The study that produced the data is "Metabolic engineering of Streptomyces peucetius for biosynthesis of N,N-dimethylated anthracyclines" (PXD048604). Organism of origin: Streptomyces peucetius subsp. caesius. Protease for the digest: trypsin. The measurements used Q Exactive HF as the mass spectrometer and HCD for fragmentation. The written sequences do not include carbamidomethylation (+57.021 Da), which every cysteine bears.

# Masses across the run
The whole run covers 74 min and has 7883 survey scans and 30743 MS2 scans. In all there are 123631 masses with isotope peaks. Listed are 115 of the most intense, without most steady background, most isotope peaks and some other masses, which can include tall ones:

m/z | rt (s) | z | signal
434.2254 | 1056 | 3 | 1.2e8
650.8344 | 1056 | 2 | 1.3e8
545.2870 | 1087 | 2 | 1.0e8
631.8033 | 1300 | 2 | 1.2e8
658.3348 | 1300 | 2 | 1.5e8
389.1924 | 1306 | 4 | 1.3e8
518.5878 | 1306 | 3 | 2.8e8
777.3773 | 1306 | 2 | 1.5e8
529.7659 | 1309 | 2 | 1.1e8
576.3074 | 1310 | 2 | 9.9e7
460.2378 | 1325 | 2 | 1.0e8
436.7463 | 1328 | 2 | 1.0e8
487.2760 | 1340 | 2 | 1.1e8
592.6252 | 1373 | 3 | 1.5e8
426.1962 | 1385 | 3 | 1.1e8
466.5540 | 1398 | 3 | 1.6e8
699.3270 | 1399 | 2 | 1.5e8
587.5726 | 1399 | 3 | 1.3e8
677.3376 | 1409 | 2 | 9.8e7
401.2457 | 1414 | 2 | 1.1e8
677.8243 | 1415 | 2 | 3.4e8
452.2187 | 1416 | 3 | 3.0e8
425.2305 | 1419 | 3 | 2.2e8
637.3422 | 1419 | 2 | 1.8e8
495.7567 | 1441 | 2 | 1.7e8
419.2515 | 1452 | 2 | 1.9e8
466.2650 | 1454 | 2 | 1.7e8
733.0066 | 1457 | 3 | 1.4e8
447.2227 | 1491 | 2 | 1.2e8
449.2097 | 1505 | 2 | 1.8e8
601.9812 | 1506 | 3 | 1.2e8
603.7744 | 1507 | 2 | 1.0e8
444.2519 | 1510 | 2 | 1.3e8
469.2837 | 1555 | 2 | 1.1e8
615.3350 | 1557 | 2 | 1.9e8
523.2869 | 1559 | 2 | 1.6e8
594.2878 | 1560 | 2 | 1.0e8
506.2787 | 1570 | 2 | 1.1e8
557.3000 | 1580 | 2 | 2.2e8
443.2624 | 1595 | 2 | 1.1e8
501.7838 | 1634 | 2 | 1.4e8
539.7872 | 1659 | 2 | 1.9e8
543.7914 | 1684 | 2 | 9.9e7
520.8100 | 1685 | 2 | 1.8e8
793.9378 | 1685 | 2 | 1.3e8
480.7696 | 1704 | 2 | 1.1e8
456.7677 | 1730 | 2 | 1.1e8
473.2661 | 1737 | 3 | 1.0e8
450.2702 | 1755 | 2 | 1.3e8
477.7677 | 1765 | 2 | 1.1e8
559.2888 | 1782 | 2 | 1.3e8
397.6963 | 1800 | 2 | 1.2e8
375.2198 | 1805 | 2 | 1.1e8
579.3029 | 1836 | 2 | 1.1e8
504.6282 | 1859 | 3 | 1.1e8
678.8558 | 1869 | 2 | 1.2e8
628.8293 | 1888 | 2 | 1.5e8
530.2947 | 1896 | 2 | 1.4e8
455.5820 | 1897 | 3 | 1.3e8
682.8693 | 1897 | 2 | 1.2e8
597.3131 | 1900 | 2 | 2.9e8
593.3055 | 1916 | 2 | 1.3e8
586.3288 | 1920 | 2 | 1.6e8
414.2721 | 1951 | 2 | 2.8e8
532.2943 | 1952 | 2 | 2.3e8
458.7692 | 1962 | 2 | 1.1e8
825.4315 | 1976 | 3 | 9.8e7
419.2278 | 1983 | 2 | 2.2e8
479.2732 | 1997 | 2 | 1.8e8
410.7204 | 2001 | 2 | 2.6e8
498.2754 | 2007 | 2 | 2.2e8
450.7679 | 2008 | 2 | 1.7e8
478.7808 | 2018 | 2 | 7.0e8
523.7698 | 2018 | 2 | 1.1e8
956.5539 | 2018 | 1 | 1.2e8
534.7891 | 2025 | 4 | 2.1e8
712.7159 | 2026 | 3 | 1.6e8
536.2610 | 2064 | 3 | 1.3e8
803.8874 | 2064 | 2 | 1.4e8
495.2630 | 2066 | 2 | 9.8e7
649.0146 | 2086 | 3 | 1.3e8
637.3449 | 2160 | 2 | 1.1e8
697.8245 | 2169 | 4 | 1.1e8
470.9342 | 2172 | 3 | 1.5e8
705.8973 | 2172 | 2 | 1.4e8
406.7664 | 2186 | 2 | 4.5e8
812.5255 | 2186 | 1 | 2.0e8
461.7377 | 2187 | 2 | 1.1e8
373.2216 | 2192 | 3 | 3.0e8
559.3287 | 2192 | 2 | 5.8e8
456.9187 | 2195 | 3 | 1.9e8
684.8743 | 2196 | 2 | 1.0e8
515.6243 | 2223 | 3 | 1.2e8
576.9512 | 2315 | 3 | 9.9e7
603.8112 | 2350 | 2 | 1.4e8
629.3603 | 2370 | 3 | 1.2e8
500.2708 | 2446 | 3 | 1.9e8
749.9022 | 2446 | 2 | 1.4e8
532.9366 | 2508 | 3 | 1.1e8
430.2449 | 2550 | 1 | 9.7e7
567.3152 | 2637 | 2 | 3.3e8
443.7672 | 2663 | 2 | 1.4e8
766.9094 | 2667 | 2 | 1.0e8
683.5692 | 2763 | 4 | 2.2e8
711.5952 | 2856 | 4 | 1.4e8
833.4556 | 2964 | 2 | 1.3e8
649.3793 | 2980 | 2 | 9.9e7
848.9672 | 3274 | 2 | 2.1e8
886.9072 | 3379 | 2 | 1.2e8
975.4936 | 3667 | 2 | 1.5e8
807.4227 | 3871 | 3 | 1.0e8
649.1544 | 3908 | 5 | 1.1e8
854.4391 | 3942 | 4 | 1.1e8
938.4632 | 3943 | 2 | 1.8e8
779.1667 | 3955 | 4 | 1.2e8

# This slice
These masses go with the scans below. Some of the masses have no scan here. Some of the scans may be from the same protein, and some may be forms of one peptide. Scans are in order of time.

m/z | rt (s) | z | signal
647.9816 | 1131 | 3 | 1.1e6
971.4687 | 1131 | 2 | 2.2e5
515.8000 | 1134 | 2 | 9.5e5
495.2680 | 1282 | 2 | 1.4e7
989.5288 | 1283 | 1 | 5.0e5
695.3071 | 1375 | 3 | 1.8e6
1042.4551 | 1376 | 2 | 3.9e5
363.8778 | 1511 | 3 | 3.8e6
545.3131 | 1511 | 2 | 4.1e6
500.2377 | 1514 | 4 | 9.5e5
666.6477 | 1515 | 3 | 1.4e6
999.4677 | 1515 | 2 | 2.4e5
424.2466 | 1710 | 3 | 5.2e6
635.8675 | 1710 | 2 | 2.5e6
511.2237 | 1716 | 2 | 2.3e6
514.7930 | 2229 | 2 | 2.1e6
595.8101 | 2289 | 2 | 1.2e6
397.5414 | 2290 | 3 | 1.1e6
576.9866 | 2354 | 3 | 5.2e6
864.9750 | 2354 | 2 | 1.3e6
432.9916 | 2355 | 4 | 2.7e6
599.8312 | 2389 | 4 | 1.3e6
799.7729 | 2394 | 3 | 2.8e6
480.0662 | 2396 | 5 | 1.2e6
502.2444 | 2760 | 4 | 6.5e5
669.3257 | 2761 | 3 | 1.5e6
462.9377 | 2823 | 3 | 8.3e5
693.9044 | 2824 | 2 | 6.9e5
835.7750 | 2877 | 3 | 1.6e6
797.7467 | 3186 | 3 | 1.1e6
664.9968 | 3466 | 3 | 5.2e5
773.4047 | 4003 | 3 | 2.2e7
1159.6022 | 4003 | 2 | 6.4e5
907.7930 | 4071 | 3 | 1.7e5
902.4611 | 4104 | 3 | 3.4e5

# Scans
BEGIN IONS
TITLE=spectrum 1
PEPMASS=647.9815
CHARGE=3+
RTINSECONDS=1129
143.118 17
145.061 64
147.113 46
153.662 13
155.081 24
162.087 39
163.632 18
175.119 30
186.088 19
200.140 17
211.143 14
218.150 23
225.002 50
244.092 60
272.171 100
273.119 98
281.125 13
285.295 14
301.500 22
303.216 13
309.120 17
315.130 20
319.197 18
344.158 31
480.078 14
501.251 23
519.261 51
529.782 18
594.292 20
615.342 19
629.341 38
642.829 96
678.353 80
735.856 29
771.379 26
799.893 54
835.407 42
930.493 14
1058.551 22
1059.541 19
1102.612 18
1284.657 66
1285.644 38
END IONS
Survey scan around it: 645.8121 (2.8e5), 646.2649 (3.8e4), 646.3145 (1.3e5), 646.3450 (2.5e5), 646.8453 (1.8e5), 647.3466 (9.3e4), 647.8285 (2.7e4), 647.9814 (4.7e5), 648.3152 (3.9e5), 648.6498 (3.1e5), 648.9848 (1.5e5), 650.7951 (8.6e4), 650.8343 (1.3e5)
Fragment annotation: {"b2": 145.061, "y1": 147.113, "internal-GQ": 186.088, "y2-H2O": 200.140, "y2": 218.150, "internal-GAD": 244.092, "b3": 273.119, "internal-AGAD": 315.130, "y3": 319.197, "b4": 344.158, "y11++": 529.782, "y13++": 642.829, "y14++": 678.353, "y15++": 735.856, "y16++": 771.379, "y17++": 799.893, "y18++": 835.407, "y9": 930.493, "y11": 1058.551, "y13": 1284.657}
Peptide matches:
1. SGQAGADAPEGAERPAASTAK, very high, 99%

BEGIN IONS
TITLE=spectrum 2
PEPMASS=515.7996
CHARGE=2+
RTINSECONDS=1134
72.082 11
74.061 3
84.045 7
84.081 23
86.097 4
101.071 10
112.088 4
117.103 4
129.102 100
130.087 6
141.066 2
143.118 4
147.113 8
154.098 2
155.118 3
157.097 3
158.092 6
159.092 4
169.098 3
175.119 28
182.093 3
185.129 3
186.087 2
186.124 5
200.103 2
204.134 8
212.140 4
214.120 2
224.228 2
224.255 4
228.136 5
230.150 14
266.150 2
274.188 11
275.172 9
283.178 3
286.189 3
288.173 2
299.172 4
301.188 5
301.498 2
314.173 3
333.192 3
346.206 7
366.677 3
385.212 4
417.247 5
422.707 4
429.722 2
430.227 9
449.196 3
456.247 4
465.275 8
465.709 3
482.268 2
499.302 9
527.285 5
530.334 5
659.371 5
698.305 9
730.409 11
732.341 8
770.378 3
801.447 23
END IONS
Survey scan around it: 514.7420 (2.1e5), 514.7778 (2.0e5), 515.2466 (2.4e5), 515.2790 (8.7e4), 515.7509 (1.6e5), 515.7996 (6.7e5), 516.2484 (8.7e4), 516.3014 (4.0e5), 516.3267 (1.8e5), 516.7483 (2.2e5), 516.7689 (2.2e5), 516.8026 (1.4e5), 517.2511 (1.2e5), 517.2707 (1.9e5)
Fragment annotation: {"a1": 74.061, "Imm-E-H2O": 84.045, "Imm-K-NH3": 84.081, "Imm-L/I": 86.097, "y1-H2O": 129.102, "y1-NH3": 130.087, "y1": 147.113, "y2-H2O": 186.124, "internal-AAG": 200.103, "y2": 204.134, "b2-H2O": 212.140, "internal-AAA": 214.120, "b2": 230.150, "y3": 275.172, "b3-H2O": 283.178, "b3": 301.188, "internal-AEL": 314.173, "y4": 346.206, "y5": 417.247, "y10++": 465.275, "y6": 530.334, "y7": 659.371, "y8": 730.409, "y9": 801.447}
Peptide matches:
1. TKAAELAAAGK, very high, 99%
Protein: Pseudouridine synthase (OGH68_09040, A0ABY6I3R6)

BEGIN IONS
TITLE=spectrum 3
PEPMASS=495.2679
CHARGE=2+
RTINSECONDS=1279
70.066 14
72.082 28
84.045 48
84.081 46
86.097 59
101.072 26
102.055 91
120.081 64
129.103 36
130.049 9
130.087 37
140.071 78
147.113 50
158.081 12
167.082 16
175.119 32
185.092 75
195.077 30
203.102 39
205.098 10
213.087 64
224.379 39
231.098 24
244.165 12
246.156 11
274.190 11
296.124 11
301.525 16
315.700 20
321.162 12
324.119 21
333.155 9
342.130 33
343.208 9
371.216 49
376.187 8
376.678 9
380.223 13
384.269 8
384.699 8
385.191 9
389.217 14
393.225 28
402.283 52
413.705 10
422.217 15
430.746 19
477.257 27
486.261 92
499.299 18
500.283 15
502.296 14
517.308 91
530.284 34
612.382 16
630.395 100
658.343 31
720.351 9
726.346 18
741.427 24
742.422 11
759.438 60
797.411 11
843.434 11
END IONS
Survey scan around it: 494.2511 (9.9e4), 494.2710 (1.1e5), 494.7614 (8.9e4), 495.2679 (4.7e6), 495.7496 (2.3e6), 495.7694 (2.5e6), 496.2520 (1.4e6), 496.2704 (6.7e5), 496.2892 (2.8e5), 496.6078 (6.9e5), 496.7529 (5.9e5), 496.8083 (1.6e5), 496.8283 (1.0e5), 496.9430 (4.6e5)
Fragment annotation: {"Imm-V": 72.082, "Imm-E-H2O": 84.045, "Imm-K-NH3": 84.081, "Imm-L/I": 86.097, "a1": 102.055, "y1-H2O": 129.103, "y1-NH3": 130.087, "y1": 147.113, "a2": 203.102, "b2-H2O": 213.087, "b2": 231.098, "y5++": 315.700, "b3-H2O": 342.130, "y6-H2O++": 371.216, "y6++": 380.223, "y3": 402.283, "b7-NH3++": 413.705, "b7++": 422.217, "y7++": 430.746, "precursor-H2O++": 486.261, "y4-H2O": 499.299, "y4-NH3": 500.283, "y4": 517.308, "y5-H2O": 612.382, "y5": 630.395, "b6-H2O": 726.346, "y6-H2O": 741.427, "y6": 759.438}
Peptide matches:
1. ETELDRVK, very high, 99%
Apparently also in the isolation window: FGQQHFAR/2 at m/z 495.75, with y1 175.119, b2 205.098, y2 246.156, b3 333.155, y3 393.225, y4 530.284, y5 658.343

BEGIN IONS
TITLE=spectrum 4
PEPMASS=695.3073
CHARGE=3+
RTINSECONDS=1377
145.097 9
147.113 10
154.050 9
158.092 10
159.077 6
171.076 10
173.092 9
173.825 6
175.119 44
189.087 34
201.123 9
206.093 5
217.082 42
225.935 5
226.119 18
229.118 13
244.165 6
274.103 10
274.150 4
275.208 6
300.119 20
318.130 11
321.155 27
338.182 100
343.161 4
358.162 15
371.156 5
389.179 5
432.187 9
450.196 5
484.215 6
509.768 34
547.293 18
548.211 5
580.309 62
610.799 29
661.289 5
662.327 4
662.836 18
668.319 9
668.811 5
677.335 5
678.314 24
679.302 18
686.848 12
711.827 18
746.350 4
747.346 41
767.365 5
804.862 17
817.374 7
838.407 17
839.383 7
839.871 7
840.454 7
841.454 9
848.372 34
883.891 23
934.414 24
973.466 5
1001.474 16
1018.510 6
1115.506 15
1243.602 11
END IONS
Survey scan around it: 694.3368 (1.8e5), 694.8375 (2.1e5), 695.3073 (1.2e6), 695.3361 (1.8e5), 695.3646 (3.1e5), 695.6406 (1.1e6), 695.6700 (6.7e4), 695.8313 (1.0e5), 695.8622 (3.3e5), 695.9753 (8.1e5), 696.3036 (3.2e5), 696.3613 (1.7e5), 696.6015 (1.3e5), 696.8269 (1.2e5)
Fragment annotation: {"internal-TA-CO": 145.097, "y1-NH3": 158.092, "internal-AS": 159.077, "internal-TA": 173.092, "y1": 175.119, "a2": 189.087, "b2": 217.082, "internal-ASD": 274.103, "y4++": 274.150, "b3-H2O": 300.119, "b3": 318.130, "b4-H2O": 371.156, "y9++": 509.768, "y4": 547.293, "y11++": 610.799, "y5": 662.327, "y12++": 668.319, "y13++": 711.827, "y6-NH3": 746.350, "y14++": 747.346, "y15++": 804.862, "y7-NH3": 817.374, "y16-H2O++": 839.383, "y16-NH3++": 839.871, "y16++": 848.372, "y17++": 883.891, "y18++": 934.414, "y9": 1018.510}
Peptide matches:
1. SETASDASDSDALATDSRER, very high, 99%

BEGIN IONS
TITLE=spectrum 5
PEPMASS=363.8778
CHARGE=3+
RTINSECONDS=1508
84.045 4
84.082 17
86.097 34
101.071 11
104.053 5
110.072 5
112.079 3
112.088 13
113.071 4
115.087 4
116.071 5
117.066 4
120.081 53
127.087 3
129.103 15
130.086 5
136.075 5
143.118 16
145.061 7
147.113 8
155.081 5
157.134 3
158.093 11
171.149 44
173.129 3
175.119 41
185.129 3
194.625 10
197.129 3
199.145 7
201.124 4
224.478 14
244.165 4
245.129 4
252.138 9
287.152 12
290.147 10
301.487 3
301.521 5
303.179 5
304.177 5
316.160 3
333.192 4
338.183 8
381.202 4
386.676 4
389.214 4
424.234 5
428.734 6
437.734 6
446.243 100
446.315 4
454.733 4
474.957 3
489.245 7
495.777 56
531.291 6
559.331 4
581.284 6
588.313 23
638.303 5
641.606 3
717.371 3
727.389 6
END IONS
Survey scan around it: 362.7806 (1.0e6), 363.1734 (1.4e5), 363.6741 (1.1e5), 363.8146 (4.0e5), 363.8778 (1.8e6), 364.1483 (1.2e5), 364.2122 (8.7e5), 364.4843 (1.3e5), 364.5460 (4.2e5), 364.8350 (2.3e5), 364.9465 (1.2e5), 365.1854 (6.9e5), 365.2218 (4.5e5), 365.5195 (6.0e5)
Fragment annotation: {"Imm-R-NH3": 112.088, "Imm-F": 120.081, "internal-GP-CO": 127.087, "internal-GP": 155.081, "y1-NH3": 158.093, "a2": 171.149, "y1": 175.119, "b2": 199.145, "internal-FR": 304.177, "y3-NH3": 316.160, "y3": 333.192, "y8-NH3++": 437.734, "y8++": 446.243, "y9++": 495.777, "y5": 531.291, "b5": 559.331, "y6": 588.313, "y7-NH3": 727.389}
Peptide matches:
1. VVFRGPTGTR, very high, 99%

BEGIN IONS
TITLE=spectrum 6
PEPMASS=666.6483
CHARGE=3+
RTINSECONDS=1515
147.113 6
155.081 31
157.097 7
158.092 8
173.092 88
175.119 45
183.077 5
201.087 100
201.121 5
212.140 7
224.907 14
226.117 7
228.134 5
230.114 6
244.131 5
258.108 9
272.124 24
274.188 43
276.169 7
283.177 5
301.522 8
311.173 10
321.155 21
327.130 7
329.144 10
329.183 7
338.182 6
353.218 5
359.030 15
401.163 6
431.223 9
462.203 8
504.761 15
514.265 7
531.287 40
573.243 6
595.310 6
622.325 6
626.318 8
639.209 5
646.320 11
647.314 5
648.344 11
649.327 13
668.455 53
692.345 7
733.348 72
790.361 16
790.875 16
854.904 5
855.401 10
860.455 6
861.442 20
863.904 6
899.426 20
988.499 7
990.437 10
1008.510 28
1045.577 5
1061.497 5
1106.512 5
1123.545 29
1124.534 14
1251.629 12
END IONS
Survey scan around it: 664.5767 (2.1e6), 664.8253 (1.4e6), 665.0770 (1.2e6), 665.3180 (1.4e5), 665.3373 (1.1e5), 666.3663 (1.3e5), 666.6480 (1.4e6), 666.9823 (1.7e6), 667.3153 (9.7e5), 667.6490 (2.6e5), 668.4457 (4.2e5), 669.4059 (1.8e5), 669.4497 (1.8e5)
Fragment annotation: {"y1-NH3": 158.092, "a2": 173.092, "y1": 175.119, "b2-H2O": 183.077, "b2": 201.087, "internal-EQ-CO": 230.114, "a3": 244.131, "internal-EQ": 258.108, "b3": 272.124, "y2": 274.188, "internal-FK": 276.169, "internal-AEQ": 329.144, "b4": 401.163, "y7++": 431.223, "internal-SMKD": 462.203, "y8++": 504.761, "y4-NH3": 514.265, "y4": 531.287, "y10++": 626.318, "y5": 646.320, "y6": 733.348, "y13-NH3++": 790.875, "y14-H2O++": 854.904, "y14-NH3++": 855.401, "y7": 861.442, "y14++": 863.904, "y15++": 899.426, "b9": 990.437, "y8": 1008.510, "y9-NH3": 1106.512, "y9": 1123.545, "y10": 1251.629}
Peptide matches:
1. AEAEQSMKDFKSDQEVR, very high, 99%
Protein: 2-oxoacid:ferredoxin oxidoreductase subunit beta (OGH68_21400, A0ABY6I9R9)

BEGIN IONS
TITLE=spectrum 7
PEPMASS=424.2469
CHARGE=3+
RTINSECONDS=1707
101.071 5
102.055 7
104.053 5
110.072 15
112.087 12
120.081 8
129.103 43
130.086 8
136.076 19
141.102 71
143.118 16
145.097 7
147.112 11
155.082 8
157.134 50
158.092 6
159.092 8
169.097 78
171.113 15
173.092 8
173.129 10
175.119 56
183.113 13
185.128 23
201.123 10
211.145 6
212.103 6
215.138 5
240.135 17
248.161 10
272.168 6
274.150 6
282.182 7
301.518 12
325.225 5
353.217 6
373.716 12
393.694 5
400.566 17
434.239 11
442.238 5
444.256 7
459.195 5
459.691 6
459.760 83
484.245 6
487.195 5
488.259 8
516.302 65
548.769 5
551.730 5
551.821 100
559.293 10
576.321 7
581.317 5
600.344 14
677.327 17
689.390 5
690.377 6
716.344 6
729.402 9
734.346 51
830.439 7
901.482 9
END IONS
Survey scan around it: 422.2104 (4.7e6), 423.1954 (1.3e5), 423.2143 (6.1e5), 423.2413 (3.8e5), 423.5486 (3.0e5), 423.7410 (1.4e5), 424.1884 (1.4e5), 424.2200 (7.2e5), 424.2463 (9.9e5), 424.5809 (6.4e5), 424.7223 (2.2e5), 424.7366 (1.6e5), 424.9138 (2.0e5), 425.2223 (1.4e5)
Fragment annotation: {"Imm-R-NH3": 112.087, "a2": 141.102, "internal-GL-CO": 143.118, "internal-AT-CO": 145.097, "internal-AT-H2O": 155.082, "internal-AI-CO": 157.134, "y1-NH3": 158.092, "b2": 169.097, "internal-GL": 171.113, "internal-AT": 173.092, "y1": 175.119, "internal-AI": 185.128, "b3": 240.135, "internal-PAI": 282.182, "a4": 325.225, "b4": 353.217, "y7++": 373.716, "y12+++": 400.566, "y9++": 459.760, "y4-NH3": 488.259, "y10++": 516.302, "y11++": 551.821, "y5-NH3": 559.293, "y5": 576.321, "y12++": 600.344, "y7-NH3": 729.402, "y8-NH3": 830.439, "y9-NH3": 901.482}
Peptide matches:
1. APAIATGLASSRR, very high, 99%
Protein: 2-oxoacid:ferredoxin oxidoreductase subunit beta (OGH68_21400, A0ABY6I9R9)

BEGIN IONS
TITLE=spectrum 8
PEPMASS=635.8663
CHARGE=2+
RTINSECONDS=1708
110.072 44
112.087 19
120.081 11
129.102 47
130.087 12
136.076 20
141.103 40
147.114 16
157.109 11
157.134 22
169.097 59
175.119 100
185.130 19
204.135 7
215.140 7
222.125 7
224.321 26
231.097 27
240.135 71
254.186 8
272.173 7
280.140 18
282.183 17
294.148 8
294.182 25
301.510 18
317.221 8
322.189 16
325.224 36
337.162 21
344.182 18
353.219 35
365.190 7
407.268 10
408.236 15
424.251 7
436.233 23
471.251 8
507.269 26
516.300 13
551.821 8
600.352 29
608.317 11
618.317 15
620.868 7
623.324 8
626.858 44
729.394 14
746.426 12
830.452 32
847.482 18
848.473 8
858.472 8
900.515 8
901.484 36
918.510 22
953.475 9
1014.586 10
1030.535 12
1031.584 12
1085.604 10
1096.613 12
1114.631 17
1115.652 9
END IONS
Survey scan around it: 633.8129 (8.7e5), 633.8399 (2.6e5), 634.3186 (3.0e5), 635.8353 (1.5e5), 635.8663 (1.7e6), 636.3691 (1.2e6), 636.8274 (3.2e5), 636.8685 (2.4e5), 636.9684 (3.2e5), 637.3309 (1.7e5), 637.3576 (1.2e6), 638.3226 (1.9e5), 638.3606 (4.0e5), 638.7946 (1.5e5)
The same neutral mass as scan 7, in a different charge state and at about the same time. Shared peaks include scan 7's b2, b3, b4, y1, y10++, y11++ and y12++.
Fragment annotation: {"Imm-R-NH3": 112.087, "a2": 141.103, "y1-H2O": 157.109, "internal-AI-CO": 157.134, "b2": 169.097, "y1": 175.119, "internal-AI": 185.130, "b3-H2O": 222.125, "b3": 240.135, "internal-PAI": 282.183, "a4": 325.224, "b4": 353.219, "b5": 424.251, "y10++": 516.300, "y11++": 551.821, "y12++": 600.352, "precursor-H2O++": 626.858, "y7-NH3": 729.394, "y7": 746.426, "y8-NH3": 830.452, "y8": 847.482, "y9-H2O": 900.515, "y9-NH3": 901.484, "y9": 918.510, "y10-NH3": 1014.586, "y10": 1031.584, "y11-NH3": 1085.604, "b12": 1096.613}
Peptide matches:
1. APAIATGLASSRR, very high, 99%
Protein: 2-oxoacid:ferredoxin oxidoreductase subunit beta (OGH68_21400, A0ABY6I9R9)

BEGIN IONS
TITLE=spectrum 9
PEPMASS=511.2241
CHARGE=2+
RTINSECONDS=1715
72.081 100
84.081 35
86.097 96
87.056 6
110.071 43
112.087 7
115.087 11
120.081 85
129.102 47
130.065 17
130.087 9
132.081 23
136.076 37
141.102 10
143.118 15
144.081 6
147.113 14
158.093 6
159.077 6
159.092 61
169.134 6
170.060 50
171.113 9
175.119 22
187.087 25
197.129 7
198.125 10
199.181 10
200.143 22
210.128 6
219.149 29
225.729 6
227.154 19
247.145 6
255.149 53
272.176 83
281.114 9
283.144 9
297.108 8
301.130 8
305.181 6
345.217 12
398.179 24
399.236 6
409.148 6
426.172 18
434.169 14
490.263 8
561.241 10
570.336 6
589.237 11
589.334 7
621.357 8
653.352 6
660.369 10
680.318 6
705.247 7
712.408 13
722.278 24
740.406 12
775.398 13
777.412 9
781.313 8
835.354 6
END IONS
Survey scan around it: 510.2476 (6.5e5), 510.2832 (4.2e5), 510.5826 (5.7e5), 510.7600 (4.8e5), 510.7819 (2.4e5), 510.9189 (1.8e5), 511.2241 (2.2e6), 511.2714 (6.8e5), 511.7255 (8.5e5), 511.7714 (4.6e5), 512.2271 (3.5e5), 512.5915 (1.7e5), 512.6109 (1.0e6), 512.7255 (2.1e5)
Fragment annotation: {"Imm-R-NH3": 112.087, "Imm-F": 120.081, "y1-NH3": 158.093, "Imm-W": 159.092, "y1": 175.119, "y2-NH3": 255.149, "y2": 272.176, "y7": 835.354}
Peptide matches:
1. WFGEDDPR, high, 90%
Protein: Alpha/beta hydrolase (OGH68_15795, A0ABY6IHQ8)

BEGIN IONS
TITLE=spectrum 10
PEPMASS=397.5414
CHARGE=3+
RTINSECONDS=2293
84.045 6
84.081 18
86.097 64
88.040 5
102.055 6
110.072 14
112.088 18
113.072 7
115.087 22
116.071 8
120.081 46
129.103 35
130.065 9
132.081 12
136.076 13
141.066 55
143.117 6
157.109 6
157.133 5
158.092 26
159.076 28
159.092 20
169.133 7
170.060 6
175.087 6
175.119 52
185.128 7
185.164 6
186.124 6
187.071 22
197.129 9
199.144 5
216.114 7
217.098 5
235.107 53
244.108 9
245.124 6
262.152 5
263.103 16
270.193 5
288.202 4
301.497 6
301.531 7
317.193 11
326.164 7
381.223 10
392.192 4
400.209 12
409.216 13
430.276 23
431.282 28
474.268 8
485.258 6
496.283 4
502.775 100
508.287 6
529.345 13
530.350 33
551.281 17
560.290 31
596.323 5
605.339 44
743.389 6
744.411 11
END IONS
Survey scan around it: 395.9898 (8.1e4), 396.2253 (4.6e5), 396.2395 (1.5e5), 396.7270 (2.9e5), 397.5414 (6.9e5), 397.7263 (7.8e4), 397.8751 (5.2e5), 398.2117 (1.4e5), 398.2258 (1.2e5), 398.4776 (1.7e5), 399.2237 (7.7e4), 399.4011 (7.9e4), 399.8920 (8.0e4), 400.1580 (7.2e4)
Fragment annotation: {"Imm-D": 88.040, "Imm-R-NH3": 112.088, "Imm-F": 120.081, "y1-H2O": 157.109, "y1-NH3": 158.092, "a2": 159.076, "Imm-W": 159.092, "internal-PV-CO": 169.133, "y1": 175.119, "b2": 187.071, "internal-PV": 197.129, "internal-GW-CO": 216.114, "internal-FS-H2O": 217.098, "internal-FS": 235.107, "internal-GW": 244.108, "y2-NH3": 245.124, "y2": 262.152, "y6++": 381.223, "y3-NH3": 392.192, "internal-GWR": 400.209, "y3": 409.216, "y7++": 474.268, "y8++": 502.775, "y4": 508.287, "y9-H2O++": 551.281, "y9++": 560.290, "y5": 605.339, "y6-NH3": 744.411}
Peptide matches:
1. ADGWRPVFSR, very high, 99%
Protein: Alpha/beta hydrolase (OGH68_15795, A0ABY6IHQ8)

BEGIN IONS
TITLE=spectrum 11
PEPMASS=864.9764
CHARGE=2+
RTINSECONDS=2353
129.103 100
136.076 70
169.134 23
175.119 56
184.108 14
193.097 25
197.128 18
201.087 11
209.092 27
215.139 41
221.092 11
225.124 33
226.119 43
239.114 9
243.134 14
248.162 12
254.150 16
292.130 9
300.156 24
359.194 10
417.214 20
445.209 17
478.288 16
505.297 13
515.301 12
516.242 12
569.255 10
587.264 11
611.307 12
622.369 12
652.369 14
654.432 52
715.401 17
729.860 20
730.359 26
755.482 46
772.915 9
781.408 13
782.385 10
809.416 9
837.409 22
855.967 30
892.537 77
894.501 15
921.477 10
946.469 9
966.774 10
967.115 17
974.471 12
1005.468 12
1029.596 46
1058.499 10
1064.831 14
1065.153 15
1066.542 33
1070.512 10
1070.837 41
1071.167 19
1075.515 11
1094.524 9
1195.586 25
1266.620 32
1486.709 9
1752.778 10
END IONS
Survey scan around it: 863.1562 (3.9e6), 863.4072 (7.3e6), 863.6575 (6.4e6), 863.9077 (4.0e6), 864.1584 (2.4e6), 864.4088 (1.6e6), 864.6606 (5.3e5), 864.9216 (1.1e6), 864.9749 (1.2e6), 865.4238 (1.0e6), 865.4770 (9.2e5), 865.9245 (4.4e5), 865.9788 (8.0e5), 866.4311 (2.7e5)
Fragment annotation: {"y1": 175.119, "b3": 300.156, "y9++": 515.301, "b6-H2O": 569.255, "b6": 587.264, "y11++": 622.369, "y6": 654.432, "y13++": 715.401, "y7": 755.482, "y14++": 772.915, "a8": 809.416, "b8": 837.409, "precursor-H2O++": 855.967, "y8": 892.537, "a9": 946.469, "b9": 974.471, "y9": 1029.596, "b10": 1075.515}
Peptide matches:
1. LADADTLHHTPIGVLR, very high, 99%
Protein: 2-oxoacid:ferredoxin oxidoreductase subunit beta (OGH68_21400, A0ABY6I9R9)
Apparently also in the isolation window: ELGYAEGDIEFKETK/2 at m/z 864.92, with b2 243.134, y2 248.162, y4 505.297, y5 652.369, y6 781.408, y9 1066.542, y10 1195.586, y11 1266.620, y13 1486.709

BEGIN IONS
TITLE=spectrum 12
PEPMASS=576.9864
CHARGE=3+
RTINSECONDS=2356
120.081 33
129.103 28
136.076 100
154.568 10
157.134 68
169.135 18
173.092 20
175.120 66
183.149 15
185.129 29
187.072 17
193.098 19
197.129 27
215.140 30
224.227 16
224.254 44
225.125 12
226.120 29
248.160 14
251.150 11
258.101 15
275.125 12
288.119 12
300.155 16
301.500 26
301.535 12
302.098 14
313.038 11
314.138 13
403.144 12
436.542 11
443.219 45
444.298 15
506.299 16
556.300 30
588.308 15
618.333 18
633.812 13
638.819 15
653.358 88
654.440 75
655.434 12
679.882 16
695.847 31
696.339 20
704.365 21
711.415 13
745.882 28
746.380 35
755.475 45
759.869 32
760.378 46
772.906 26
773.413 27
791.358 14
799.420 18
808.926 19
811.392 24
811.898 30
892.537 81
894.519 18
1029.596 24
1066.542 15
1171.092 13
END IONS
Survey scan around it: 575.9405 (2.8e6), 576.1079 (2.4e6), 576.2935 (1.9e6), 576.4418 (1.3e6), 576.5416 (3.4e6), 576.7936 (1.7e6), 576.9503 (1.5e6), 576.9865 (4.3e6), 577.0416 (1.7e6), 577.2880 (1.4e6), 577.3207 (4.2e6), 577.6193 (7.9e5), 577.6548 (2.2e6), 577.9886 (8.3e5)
Same neutral mass as scan 11, at another charge and at about the same time. The peaks in common include scan 11's b3, y1, y6, y7, y8, y9 and y14++.
Fragment annotation: {"a2": 157.134, "y1": 175.120, "b2": 185.129, "internal-ADT": 288.119, "b3": 300.155, "internal-DAD": 302.098, "internal-DADT": 403.144, "y4": 444.298, "y9-H2O++": 506.299, "y6": 654.440, "y12++": 679.882, "y7": 755.475, "y14++": 772.906, "y14++ isotope": 773.413, "y15-H2O++": 799.420, "y8": 892.537, "y9": 1029.596}
Peptide matches:
1. LADADTLHHTPIGVLR, very high, 99%
Protein: 2-oxoacid:ferredoxin oxidoreductase subunit beta (OGH68_21400, A0ABY6I9R9)
Apparently also in the isolation window: ARYQVPERFEGGQMPLHMR/4 at m/z 576.29, with y3 443.219, y4 556.300, b5 618.333, y5 653.358

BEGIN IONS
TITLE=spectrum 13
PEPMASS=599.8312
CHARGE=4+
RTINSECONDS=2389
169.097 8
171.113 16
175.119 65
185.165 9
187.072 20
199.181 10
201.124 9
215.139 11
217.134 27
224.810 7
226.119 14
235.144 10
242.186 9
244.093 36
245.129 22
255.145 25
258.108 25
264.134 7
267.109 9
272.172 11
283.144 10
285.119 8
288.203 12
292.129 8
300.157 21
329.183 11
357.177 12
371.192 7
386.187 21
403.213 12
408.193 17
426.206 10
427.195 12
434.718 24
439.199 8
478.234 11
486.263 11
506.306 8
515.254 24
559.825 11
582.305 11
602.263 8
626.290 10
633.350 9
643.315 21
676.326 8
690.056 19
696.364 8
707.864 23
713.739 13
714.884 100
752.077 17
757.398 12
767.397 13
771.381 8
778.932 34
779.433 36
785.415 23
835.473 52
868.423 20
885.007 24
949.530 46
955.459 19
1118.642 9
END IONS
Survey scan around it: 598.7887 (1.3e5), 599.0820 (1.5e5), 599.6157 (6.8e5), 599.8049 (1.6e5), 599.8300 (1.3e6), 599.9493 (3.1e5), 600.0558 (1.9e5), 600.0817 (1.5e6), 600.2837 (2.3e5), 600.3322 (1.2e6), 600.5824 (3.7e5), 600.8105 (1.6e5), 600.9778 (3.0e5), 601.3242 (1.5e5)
Fragment annotation: {"y1": 175.119, "internal-DAG": 244.093, "b3": 258.108, "internal-GIE": 300.157, "internal-DAGI": 357.177, "internal-AGIE": 371.192, "y4": 506.306, "y16+++": 633.350, "y18+++": 690.056, "y19+++": 713.739, "y12++": 714.884, "y20+++": 752.077, "y13++": 778.932, "y13++ isotope": 779.433, "y14++": 835.473, "y15++": 885.007, "y16++": 949.530}
Peptide matches:
1. AADAGIEVLKPAKPRDEEFLAR, high, 90%

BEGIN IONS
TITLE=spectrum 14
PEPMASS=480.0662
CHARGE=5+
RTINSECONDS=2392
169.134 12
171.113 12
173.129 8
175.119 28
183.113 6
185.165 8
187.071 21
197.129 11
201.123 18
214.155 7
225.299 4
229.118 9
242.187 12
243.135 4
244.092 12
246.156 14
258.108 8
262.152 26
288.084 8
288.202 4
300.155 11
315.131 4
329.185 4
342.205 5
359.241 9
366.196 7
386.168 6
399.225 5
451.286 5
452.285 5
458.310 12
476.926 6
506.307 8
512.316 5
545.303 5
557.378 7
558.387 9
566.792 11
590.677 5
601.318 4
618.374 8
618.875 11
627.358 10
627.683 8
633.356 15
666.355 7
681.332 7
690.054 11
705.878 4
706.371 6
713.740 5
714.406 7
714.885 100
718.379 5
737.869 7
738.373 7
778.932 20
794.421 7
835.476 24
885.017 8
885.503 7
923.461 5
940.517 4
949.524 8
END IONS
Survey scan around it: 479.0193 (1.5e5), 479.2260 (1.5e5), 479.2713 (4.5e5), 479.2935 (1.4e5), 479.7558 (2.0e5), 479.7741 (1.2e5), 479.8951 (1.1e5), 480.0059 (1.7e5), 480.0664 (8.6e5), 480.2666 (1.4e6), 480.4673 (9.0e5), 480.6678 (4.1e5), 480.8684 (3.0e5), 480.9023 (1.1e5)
Same neutral mass as scan 13, at another charge and at about the same time. Shared peaks include that scan's y12++, y13++, y14++, y15++, y16++, y16+++, y18+++ and y19+++.
Fragment annotation: {"internal-GI": 171.113, "y1": 175.119, "internal-AD": 187.071, "internal-EV-CO": 201.123, "internal-EV": 229.118, "internal-LK": 242.187, "internal-IE": 243.135, "internal-DAG": 244.092, "y2": 246.156, "b3": 258.108, "internal-GIE": 300.155, "internal-ADAG": 315.131, "internal-IEV": 342.205, "y3": 359.241, "b5": 386.168, "internal-GIEV": 399.225, "y12+++": 476.926, "y4": 506.307, "y9++": 566.792, "y16+++": 633.356, "y11++": 666.355, "y18+++": 690.054, "y12-H2O++": 705.878, "y12-NH3++": 706.371, "y19+++": 713.740, "y12++": 714.885, "y13++": 778.932, "y14++": 835.476, "y15++": 885.017, "y16-H2O++": 940.517, "y16++": 949.524}
Peptide matches:
1. AADAGIEVLKPAKPRDEEFLAR, very high, 99%

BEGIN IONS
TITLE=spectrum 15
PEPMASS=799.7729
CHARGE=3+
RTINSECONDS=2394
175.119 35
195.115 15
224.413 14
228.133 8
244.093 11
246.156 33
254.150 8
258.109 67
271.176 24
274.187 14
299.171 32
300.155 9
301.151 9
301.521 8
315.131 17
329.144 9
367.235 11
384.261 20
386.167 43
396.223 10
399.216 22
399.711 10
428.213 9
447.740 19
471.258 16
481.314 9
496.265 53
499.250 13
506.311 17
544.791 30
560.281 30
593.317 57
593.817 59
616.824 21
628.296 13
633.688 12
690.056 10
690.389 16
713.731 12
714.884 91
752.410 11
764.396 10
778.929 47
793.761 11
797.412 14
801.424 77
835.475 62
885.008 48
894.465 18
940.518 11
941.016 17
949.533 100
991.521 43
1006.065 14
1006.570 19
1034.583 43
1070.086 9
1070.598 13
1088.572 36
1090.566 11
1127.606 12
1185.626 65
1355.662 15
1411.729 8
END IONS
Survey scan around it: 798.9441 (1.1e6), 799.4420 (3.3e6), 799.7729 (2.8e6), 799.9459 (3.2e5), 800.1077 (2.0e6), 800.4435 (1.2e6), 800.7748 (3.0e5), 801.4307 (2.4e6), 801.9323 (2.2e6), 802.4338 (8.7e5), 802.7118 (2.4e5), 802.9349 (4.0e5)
Fragment annotation: {"y1": 175.119, "internal-DAG": 244.093, "y2": 246.156, "b3": 258.109, "internal-GIE": 300.155, "a4": 301.151, "internal-ADAG": 315.131, "b4": 329.144, "b5": 386.167, "a6": 471.258, "b6": 499.250, "y4": 506.311, "b7": 628.296, "y19+++": 713.731, "y12++": 714.884, "y6": 764.396, "y13++": 778.929, "precursor-NH3+++": 793.761, "y14++": 835.475, "y15++": 885.008, "y16-H2O++": 940.518, "y16-NH3++": 941.016, "y16++": 949.533, "y17++": 1006.065, "y17++ isotope": 1006.570, "y18++": 1034.583, "y19++": 1070.086, "y20++": 1127.606, "y12-NH3": 1411.729}
Peptide matches:
1. AADAGIEVLKPAKPRDEEFLAR at M+1, very high, 99%

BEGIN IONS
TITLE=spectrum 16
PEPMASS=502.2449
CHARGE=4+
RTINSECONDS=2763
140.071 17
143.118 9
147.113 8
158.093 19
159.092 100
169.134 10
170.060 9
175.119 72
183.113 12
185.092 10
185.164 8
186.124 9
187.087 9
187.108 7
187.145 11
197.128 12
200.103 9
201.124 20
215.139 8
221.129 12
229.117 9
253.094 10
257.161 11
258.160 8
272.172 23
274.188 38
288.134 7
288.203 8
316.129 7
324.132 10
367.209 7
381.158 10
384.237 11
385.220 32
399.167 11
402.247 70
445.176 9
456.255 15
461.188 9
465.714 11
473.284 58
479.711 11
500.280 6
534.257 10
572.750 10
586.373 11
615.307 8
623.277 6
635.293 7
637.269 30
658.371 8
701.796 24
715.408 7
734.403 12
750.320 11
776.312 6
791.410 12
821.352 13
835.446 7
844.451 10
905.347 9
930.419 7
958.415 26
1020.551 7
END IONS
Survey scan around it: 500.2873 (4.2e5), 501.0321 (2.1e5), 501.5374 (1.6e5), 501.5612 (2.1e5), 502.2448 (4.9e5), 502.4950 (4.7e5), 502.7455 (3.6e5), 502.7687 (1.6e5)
Fragment annotation: {"y1-NH3": 158.093, "Imm-W": 159.092, "y1": 175.119, "internal-AQ": 200.103, "internal-HD": 253.094, "y2-NH3": 257.161, "y2": 274.188, "internal-TW": 288.134, "internal-WE": 316.129, "internal-HDA": 324.132, "y3-H2O": 384.237, "y3-NH3": 385.220, "b3-H2O": 399.167, "y3": 402.247, "internal-WEE": 445.176, "y4-NH3": 456.255, "internal-HDAH": 461.188, "y4": 473.284, "b8-H2O++": 479.711, "b9-H2O++": 572.750, "y5": 586.373, "b5-H2O": 635.293, "b10-H2O++": 637.269, "b11-H2O++": 701.796, "y6": 715.408, "b6-H2O": 750.320, "b7-H2O": 821.352, "y7": 844.451, "b8-H2O": 958.415}
Peptide matches:
1. ETWVHDAHWEELAQVR, high, 90%
Protein: Alpha/beta hydrolase (OGH68_15795, A0ABY6IHQ8)

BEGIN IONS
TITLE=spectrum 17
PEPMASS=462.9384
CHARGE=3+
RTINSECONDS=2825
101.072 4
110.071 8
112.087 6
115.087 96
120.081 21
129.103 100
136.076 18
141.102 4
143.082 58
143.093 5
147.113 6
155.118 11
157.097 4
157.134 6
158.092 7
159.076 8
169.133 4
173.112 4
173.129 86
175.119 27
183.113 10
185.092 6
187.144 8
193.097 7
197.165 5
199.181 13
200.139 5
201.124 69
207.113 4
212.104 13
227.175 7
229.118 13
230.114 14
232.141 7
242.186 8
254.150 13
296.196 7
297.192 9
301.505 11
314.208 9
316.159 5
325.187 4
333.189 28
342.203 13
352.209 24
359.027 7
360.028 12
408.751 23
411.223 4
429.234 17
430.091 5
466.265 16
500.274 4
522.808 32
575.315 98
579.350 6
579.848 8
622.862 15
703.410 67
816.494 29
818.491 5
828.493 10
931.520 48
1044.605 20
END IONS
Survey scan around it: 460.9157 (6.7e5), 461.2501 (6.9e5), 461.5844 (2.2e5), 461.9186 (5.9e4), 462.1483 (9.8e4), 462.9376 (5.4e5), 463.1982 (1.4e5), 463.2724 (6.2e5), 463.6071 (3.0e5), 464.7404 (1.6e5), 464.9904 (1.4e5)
Fragment annotation: {"Imm-R-NH3": 112.087, "a2": 115.087, "b2": 143.082, "y1-NH3": 158.092, "internal-AS": 159.076, "internal-SL-CO": 173.129, "y1": 175.119, "internal-SL-H2O": 183.113, "internal-LL-CO": 199.181, "internal-SL": 201.124, "b3-H2O": 212.104, "internal-LL": 227.175, "internal-LD": 229.118, "b3": 230.114, "y2": 232.141, "internal-IK": 242.186, "internal-SLL-H2O": 296.196, "internal-SLL": 314.208, "y3-NH3": 316.159, "b4-H2O": 325.187, "y3": 333.189, "internal-LLD": 342.203, "y6++": 352.209, "y7++": 408.751, "internal-SLLD": 429.234, "y8++": 466.265, "y9++": 522.808, "y5": 575.315, "y10++": 579.350, "y10++ isotope": 579.848, "y11++": 622.862, "y6": 703.410, "y7": 816.494, "y8": 931.520, "y9": 1044.605}
Peptide matches:
1. AASLLDIKLETGR, very high, 99%
Protein: Pseudouridine synthase (OGH68_09040, A0ABY6I3R6)

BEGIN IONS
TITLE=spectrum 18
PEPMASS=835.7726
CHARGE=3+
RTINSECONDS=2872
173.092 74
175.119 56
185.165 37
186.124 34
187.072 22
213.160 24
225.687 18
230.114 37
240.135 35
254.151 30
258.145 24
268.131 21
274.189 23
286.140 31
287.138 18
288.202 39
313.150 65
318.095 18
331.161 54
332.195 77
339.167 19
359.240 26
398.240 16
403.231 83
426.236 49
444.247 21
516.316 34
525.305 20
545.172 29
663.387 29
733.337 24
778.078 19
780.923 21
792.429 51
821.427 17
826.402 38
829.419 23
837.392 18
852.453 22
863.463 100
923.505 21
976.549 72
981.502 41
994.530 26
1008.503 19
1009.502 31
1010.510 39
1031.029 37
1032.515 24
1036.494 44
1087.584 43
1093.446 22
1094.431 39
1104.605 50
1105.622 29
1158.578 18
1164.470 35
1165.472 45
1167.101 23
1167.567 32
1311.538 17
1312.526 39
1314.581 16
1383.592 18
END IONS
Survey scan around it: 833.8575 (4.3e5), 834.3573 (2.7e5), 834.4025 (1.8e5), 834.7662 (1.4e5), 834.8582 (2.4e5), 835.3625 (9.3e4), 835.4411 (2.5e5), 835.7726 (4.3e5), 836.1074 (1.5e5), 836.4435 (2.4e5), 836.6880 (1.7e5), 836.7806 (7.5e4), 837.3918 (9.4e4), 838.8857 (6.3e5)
Fragment annotation: none made
Peptide matches: unknown

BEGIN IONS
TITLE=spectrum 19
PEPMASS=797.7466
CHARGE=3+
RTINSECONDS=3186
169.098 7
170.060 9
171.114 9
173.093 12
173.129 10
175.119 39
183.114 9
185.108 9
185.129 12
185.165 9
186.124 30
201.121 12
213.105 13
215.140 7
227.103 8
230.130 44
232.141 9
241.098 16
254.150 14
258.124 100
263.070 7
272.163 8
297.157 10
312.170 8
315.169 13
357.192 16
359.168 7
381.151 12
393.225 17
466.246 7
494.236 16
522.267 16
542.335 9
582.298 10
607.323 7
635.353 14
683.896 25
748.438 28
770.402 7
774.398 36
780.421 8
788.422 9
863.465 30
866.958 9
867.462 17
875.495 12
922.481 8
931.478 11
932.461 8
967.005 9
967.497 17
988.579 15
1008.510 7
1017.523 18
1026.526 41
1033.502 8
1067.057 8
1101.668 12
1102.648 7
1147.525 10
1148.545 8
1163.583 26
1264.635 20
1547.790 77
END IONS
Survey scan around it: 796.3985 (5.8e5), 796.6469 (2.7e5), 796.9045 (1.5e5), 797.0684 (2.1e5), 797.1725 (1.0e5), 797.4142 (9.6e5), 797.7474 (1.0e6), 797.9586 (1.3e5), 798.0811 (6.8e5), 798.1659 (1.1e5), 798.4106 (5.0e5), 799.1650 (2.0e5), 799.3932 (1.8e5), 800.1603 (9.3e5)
Fragment annotation: {"internal-AV": 171.114, "internal-TA": 173.093, "y1": 175.119, "internal-GK": 186.124, "a2": 230.130, "internal-AVT-H2O": 254.150, "b2": 258.124, "internal-AVT": 272.163, "internal-EGK-H2O": 297.157, "internal-EGK": 315.169, "b3": 357.192, "y3": 393.225, "y4": 522.267, "y9++": 582.298, "y5": 635.353, "y6": 748.438, "y13++": 774.398, "y7": 863.465, "y15++": 866.958, "y15++ isotope": 867.462, "b9-H2O": 922.481, "y16++": 931.478, "y17++": 967.005, "y8-H2O": 1008.510, "y18++": 1017.523, "y8": 1026.526, "y19++": 1067.057, "y9": 1163.583, "y10": 1264.635, "y13": 1547.790}
Peptide matches:
1. WAVTAEGKPSVTHYDLIEAFR at M+1, very high, 99%
Protein: Pseudouridine synthase (OGH68_09040, A0ABY6I3R6)

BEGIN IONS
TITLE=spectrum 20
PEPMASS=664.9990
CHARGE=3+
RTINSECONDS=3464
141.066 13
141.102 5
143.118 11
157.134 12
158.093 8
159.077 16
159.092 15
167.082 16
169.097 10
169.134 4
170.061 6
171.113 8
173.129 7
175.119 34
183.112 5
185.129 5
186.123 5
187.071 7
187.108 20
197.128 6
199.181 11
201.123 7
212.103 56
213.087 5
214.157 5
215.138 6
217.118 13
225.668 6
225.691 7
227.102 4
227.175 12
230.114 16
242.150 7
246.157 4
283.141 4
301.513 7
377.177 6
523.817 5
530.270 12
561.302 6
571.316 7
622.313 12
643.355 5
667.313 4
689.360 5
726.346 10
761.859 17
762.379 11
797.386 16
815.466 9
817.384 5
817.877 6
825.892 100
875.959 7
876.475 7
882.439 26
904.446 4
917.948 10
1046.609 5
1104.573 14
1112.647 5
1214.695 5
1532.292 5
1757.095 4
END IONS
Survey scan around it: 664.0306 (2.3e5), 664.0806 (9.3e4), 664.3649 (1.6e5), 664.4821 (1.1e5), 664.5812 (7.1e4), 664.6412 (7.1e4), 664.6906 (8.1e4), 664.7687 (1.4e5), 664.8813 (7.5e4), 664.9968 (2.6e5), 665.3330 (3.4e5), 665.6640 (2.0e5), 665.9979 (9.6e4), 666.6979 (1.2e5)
Fragment annotation: {"b2-H2O": 141.066, "internal-LG-CO": 143.118, "internal-AL-CO": 157.134, "y1-NH3": 158.093, "b2": 159.077, "Imm-W": 159.092, "internal-LG": 171.113, "y1": 175.119, "internal-AL": 185.129, "b3-H2O": 212.103, "b3": 230.114, "internal-ALG": 242.150, "y4": 622.313, "y9-NH3++": 667.313, "y10++": 726.346, "y11++": 761.859, "y12++": 797.386, "y13-NH3++": 817.384, "y13++": 825.892, "y14++": 882.439, "y15++": 917.948}
Peptide matches:
1. ASALGAATQREWENWFR, very high, 99%
Protein: Alpha/beta hydrolase (OGH68_15795, A0ABY6IHQ8)

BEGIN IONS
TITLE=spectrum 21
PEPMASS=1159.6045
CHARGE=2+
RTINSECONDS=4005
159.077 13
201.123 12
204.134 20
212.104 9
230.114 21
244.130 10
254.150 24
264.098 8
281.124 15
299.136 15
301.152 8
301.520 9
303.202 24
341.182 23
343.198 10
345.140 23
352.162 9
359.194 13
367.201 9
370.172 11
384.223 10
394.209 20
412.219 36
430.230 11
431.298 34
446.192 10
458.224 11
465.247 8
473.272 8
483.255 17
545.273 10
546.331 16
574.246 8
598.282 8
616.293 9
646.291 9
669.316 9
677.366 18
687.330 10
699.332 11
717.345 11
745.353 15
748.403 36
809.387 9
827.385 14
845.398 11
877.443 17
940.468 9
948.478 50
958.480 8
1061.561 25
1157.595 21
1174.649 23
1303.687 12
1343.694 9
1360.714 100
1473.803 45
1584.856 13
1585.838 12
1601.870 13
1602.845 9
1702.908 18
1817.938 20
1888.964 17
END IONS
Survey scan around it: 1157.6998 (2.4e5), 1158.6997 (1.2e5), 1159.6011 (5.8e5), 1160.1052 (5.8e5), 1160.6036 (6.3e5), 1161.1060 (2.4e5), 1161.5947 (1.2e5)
Fragment annotation: {"b2": 159.077, "internal-SI": 201.123, "y2": 204.134, "internal-TQ-H2O": 212.104, "internal-TQ": 230.114, "internal-DK": 244.130, "b3-H2O": 254.150, "y3": 303.202, "b4-H2O": 341.182, "internal-TQI": 343.198, "internal-DTQ": 345.140, "b4": 359.194, "b5-H2O": 412.219, "b5": 430.230, "y4": 431.298, "internal-DTQI": 458.224, "b6-H2O": 483.255, "y5": 546.331, "b7-H2O": 598.282, "b7": 616.293, "y6": 677.366, "b8-H2O": 699.332, "b8": 717.345, "y7": 748.403, "b9-H2O": 827.385, "b9": 845.398, "y8": 877.443, "b10-H2O": 940.468, "y9": 948.478, "b10": 958.480, "y10": 1061.561, "y11": 1174.649, "y12": 1303.687, "y13-NH3": 1343.694, "y13": 1360.714, "y14": 1473.803, "y15": 1601.870, "y16": 1702.908, "y17": 1817.938, "y18": 1888.964}
Peptide matches:
1. ASISAADTQIGELIAEAMDKVGK, very high, 99%

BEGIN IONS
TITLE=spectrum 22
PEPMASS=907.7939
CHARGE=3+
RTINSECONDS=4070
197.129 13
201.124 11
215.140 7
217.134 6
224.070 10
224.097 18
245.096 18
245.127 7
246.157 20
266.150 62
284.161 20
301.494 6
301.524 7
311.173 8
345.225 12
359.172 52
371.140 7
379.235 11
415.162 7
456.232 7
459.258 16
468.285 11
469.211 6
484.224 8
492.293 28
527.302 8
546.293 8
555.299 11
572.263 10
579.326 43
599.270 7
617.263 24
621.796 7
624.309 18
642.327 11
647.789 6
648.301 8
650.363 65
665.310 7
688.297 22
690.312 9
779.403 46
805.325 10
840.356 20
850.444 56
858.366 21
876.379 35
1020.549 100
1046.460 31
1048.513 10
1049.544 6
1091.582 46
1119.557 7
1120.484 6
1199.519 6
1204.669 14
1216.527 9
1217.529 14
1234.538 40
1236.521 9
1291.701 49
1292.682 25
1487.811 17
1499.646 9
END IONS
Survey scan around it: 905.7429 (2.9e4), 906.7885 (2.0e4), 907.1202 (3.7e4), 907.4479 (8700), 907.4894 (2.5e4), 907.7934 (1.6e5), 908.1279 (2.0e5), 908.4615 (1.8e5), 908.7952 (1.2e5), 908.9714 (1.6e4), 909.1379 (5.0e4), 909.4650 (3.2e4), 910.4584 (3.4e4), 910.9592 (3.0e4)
Fragment annotation: {"internal-PV": 197.129, "internal-SL": 201.124, "internal-PF-CO": 217.134, "internal-PM(+15.99)": 245.096, "internal-PF": 245.127, "y2": 246.157, "internal-PVS-H2O": 266.150, "internal-PVS": 284.161, "internal-NPV": 311.173, "y3": 345.225, "internal-PFN": 359.172, "b4-H2O": 415.162, "internal-PVSLA": 468.285, "y4": 492.293, "y11++": 546.293, "y5": 579.326, "internal-PM(+15.99)GSLD": 617.263, "internal-PFNPVS": 642.327, "y6": 650.363, "b7": 690.312, "y7": 779.403, "y8": 850.444, "b9-H2O": 858.366, "b9": 876.379, "y10": 1020.549, "y11": 1091.582, "b11": 1120.484, "y12": 1204.669, "b12-H2O": 1216.527, "b12-NH3": 1217.529, "b12": 1234.538, "y13": 1291.701, "y15": 1487.811}
Peptide matches:
1. STPM(+15.99)GSLDAPFNPVSLALGAEASFVAR, moderate, 70%
2. STPM(+15.99)GSLDAPFNPVSLAIGAEASFVAR, very low, 25%
The sequence fits with Ile and with Leu.
Protein: 2-oxoacid:ferredoxin oxidoreductase subunit beta (OGH68_21400, A0ABY6I9R9)

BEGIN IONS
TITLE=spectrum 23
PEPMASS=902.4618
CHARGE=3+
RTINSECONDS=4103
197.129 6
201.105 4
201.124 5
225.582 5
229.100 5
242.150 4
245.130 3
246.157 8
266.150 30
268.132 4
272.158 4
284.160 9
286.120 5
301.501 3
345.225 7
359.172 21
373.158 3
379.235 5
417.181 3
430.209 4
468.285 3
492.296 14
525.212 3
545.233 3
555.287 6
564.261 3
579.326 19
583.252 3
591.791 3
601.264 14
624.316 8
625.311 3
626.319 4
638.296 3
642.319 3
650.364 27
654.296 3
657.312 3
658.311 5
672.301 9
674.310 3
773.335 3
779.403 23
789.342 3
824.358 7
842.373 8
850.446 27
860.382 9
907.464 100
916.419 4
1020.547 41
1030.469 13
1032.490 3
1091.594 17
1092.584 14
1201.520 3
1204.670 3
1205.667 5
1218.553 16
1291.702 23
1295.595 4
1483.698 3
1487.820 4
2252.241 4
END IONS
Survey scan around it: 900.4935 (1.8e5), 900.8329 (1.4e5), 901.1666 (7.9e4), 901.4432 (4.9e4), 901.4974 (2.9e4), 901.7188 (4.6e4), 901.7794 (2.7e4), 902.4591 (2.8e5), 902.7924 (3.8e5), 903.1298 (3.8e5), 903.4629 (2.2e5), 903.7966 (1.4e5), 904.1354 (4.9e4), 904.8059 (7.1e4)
Fragment annotation: {"internal-PV": 197.129, "internal-PM-CO": 201.105, "internal-SL": 201.124, "internal-PM": 229.100, "internal-ALG": 242.150, "internal-PF": 245.130, "y2": 246.157, "internal-PVS-H2O": 266.150, "b3-H2O": 268.132, "internal-PVS": 284.160, "internal-PMG": 286.120, "y3": 345.225, "internal-PFN": 359.172, "b4": 417.181, "internal-APFN": 430.209, "internal-PVSLA": 468.285, "y4": 492.296, "y5": 579.326, "internal-PMGSLD": 601.264, "y6": 650.364, "b7": 674.310, "y7": 779.403, "b8": 789.342, "b9-H2O": 842.373, "y8": 850.446, "b9": 860.382, "y9": 907.464, "y10": 1020.547, "y11": 1091.594, "b12-NH3": 1201.520, "y12": 1204.670, "b12": 1218.553, "y13": 1291.702, "b15-H2O": 1483.698, "y15": 1487.820}
Peptide matches:
1. STPMGSLDAPFNPVSLALGAEASFVAR, moderate, 70%
2. STPMGSLDAPFNPVSLAIGAEASFVAR, very low, 25%
The sequence fits with Ile and with Leu.
Protein: 2-oxoacid:ferredoxin oxidoreductase subunit beta (OGH68_21400, A0ABY6I9R9)

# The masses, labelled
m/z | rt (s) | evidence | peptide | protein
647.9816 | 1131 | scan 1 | SGQAGADAPEGAERPAASTAK | -
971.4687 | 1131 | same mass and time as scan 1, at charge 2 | SGQAGADAPEGAERPAASTAK | -
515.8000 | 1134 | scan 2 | TKAAELAAAGK | Pseudouridine synthase (A0ABY6I3R6)
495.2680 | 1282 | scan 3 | ETELDRVK | -
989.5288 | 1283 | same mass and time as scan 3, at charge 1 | ETELDRVK | -
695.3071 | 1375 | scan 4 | SETASDASDSDALATDSRER | -
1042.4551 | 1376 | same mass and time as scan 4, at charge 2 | SETASDASDSDALATDSRER | -
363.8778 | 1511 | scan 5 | VVFRGPTGTR | -
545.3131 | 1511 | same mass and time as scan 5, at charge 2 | VVFRGPTGTR | -
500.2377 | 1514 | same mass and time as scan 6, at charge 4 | AEAEQSMKDFKSDQEVR | 2-oxoacid:ferredoxin oxidoreductase subunit beta (A0ABY6I9R9)
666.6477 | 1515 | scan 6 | AEAEQSMKDFKSDQEVR | 2-oxoacid:ferredoxin oxidoreductase subunit beta (A0ABY6I9R9)
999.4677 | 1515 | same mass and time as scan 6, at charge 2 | AEAEQSMKDFKSDQEVR | 2-oxoacid:ferredoxin oxidoreductase subunit beta (A0ABY6I9R9)
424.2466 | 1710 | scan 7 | APAIATGLASSRR | 2-oxoacid:ferredoxin oxidoreductase subunit beta (A0ABY6I9R9)
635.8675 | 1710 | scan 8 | APAIATGLASSRR | 2-oxoacid:ferredoxin oxidoreductase subunit beta (A0ABY6I9R9)
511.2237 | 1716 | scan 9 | WFGEDDPR | Alpha/beta hydrolase (A0ABY6IHQ8)
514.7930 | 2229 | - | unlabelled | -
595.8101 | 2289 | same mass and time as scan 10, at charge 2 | ADGWRPVFSR | Alpha/beta hydrolase (A0ABY6IHQ8)
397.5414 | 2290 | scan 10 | ADGWRPVFSR | Alpha/beta hydrolase (A0ABY6IHQ8)
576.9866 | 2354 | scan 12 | LADADTLHHTPIGVLR | 2-oxoacid:ferredoxin oxidoreductase subunit beta (A0ABY6I9R9)
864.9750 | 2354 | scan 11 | LADADTLHHTPIGVLR | 2-oxoacid:ferredoxin oxidoreductase subunit beta (A0ABY6I9R9)
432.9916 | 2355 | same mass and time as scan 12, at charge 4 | LADADTLHHTPIGVLR | 2-oxoacid:ferredoxin oxidoreductase subunit beta (A0ABY6I9R9)
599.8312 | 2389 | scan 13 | AADAGIEVLKPAKPRDEEFLAR | -
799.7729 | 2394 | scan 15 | AADAGIEVLKPAKPRDEEFLAR at M+1 | -
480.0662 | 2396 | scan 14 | AADAGIEVLKPAKPRDEEFLAR | -
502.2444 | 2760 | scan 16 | ETWVHDAHWEELAQVR | Alpha/beta hydrolase (A0ABY6IHQ8)
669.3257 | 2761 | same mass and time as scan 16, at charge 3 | ETWVHDAHWEELAQVR | Alpha/beta hydrolase (A0ABY6IHQ8)
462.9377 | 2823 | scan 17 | AASLLDIKLETGR | Pseudouridine synthase (A0ABY6I3R6)
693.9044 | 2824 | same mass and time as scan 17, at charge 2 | AASLLDIKLETGR | Pseudouridine synthase (A0ABY6I3R6)
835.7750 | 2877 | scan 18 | unlabelled | -
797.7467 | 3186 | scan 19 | WAVTAEGKPSVTHYDLIEAFR at M+1 | Pseudouridine synthase (A0ABY6I3R6)
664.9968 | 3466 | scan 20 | ASALGAATQREWENWFR | Alpha/beta hydrolase (A0ABY6IHQ8)
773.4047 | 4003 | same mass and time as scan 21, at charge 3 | ASISAADTQIGELIAEAMDKVGK | -
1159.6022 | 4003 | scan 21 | ASISAADTQIGELIAEAMDKVGK | -
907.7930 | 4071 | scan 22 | STPM(+15.99)GSLDAPFNPVSLALGAEASFVAR (I or L uncertain) | 2-oxoacid:ferredoxin oxidoreductase subunit beta (A0ABY6I9R9)
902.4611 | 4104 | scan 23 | STPMGSLDAPFNPVSLALGAEASFVAR (I or L uncertain) | 2-oxoacid:ferredoxin oxidoreductase subunit beta (A0ABY6I9R9)

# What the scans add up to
- Scans 2, 17 and 19: 3 peptides of Pseudouridine synthase (OGH68_09040, A0ABY6I3R6). These scans cover residues 34-44 and 204-237 of its 313 residues.
- Scans 6, 7, 8, 11, 12, 22 and 23: 4 peptides of 2-oxoacid:ferredoxin oxidoreductase subunit beta (OGH68_21400, A0ABY6I9R9). These scans cover residues 11-27, 83-95, 155-181 and 293-308 of its 349 residues.
- Scans 9, 10, 16 and 20: 4 peptides of Alpha/beta hydrolase (OGH68_15795, A0ABY6IHQ8). These scans cover residues 135-151, 166-173, 193-202 and 210-225 of its 287 residues.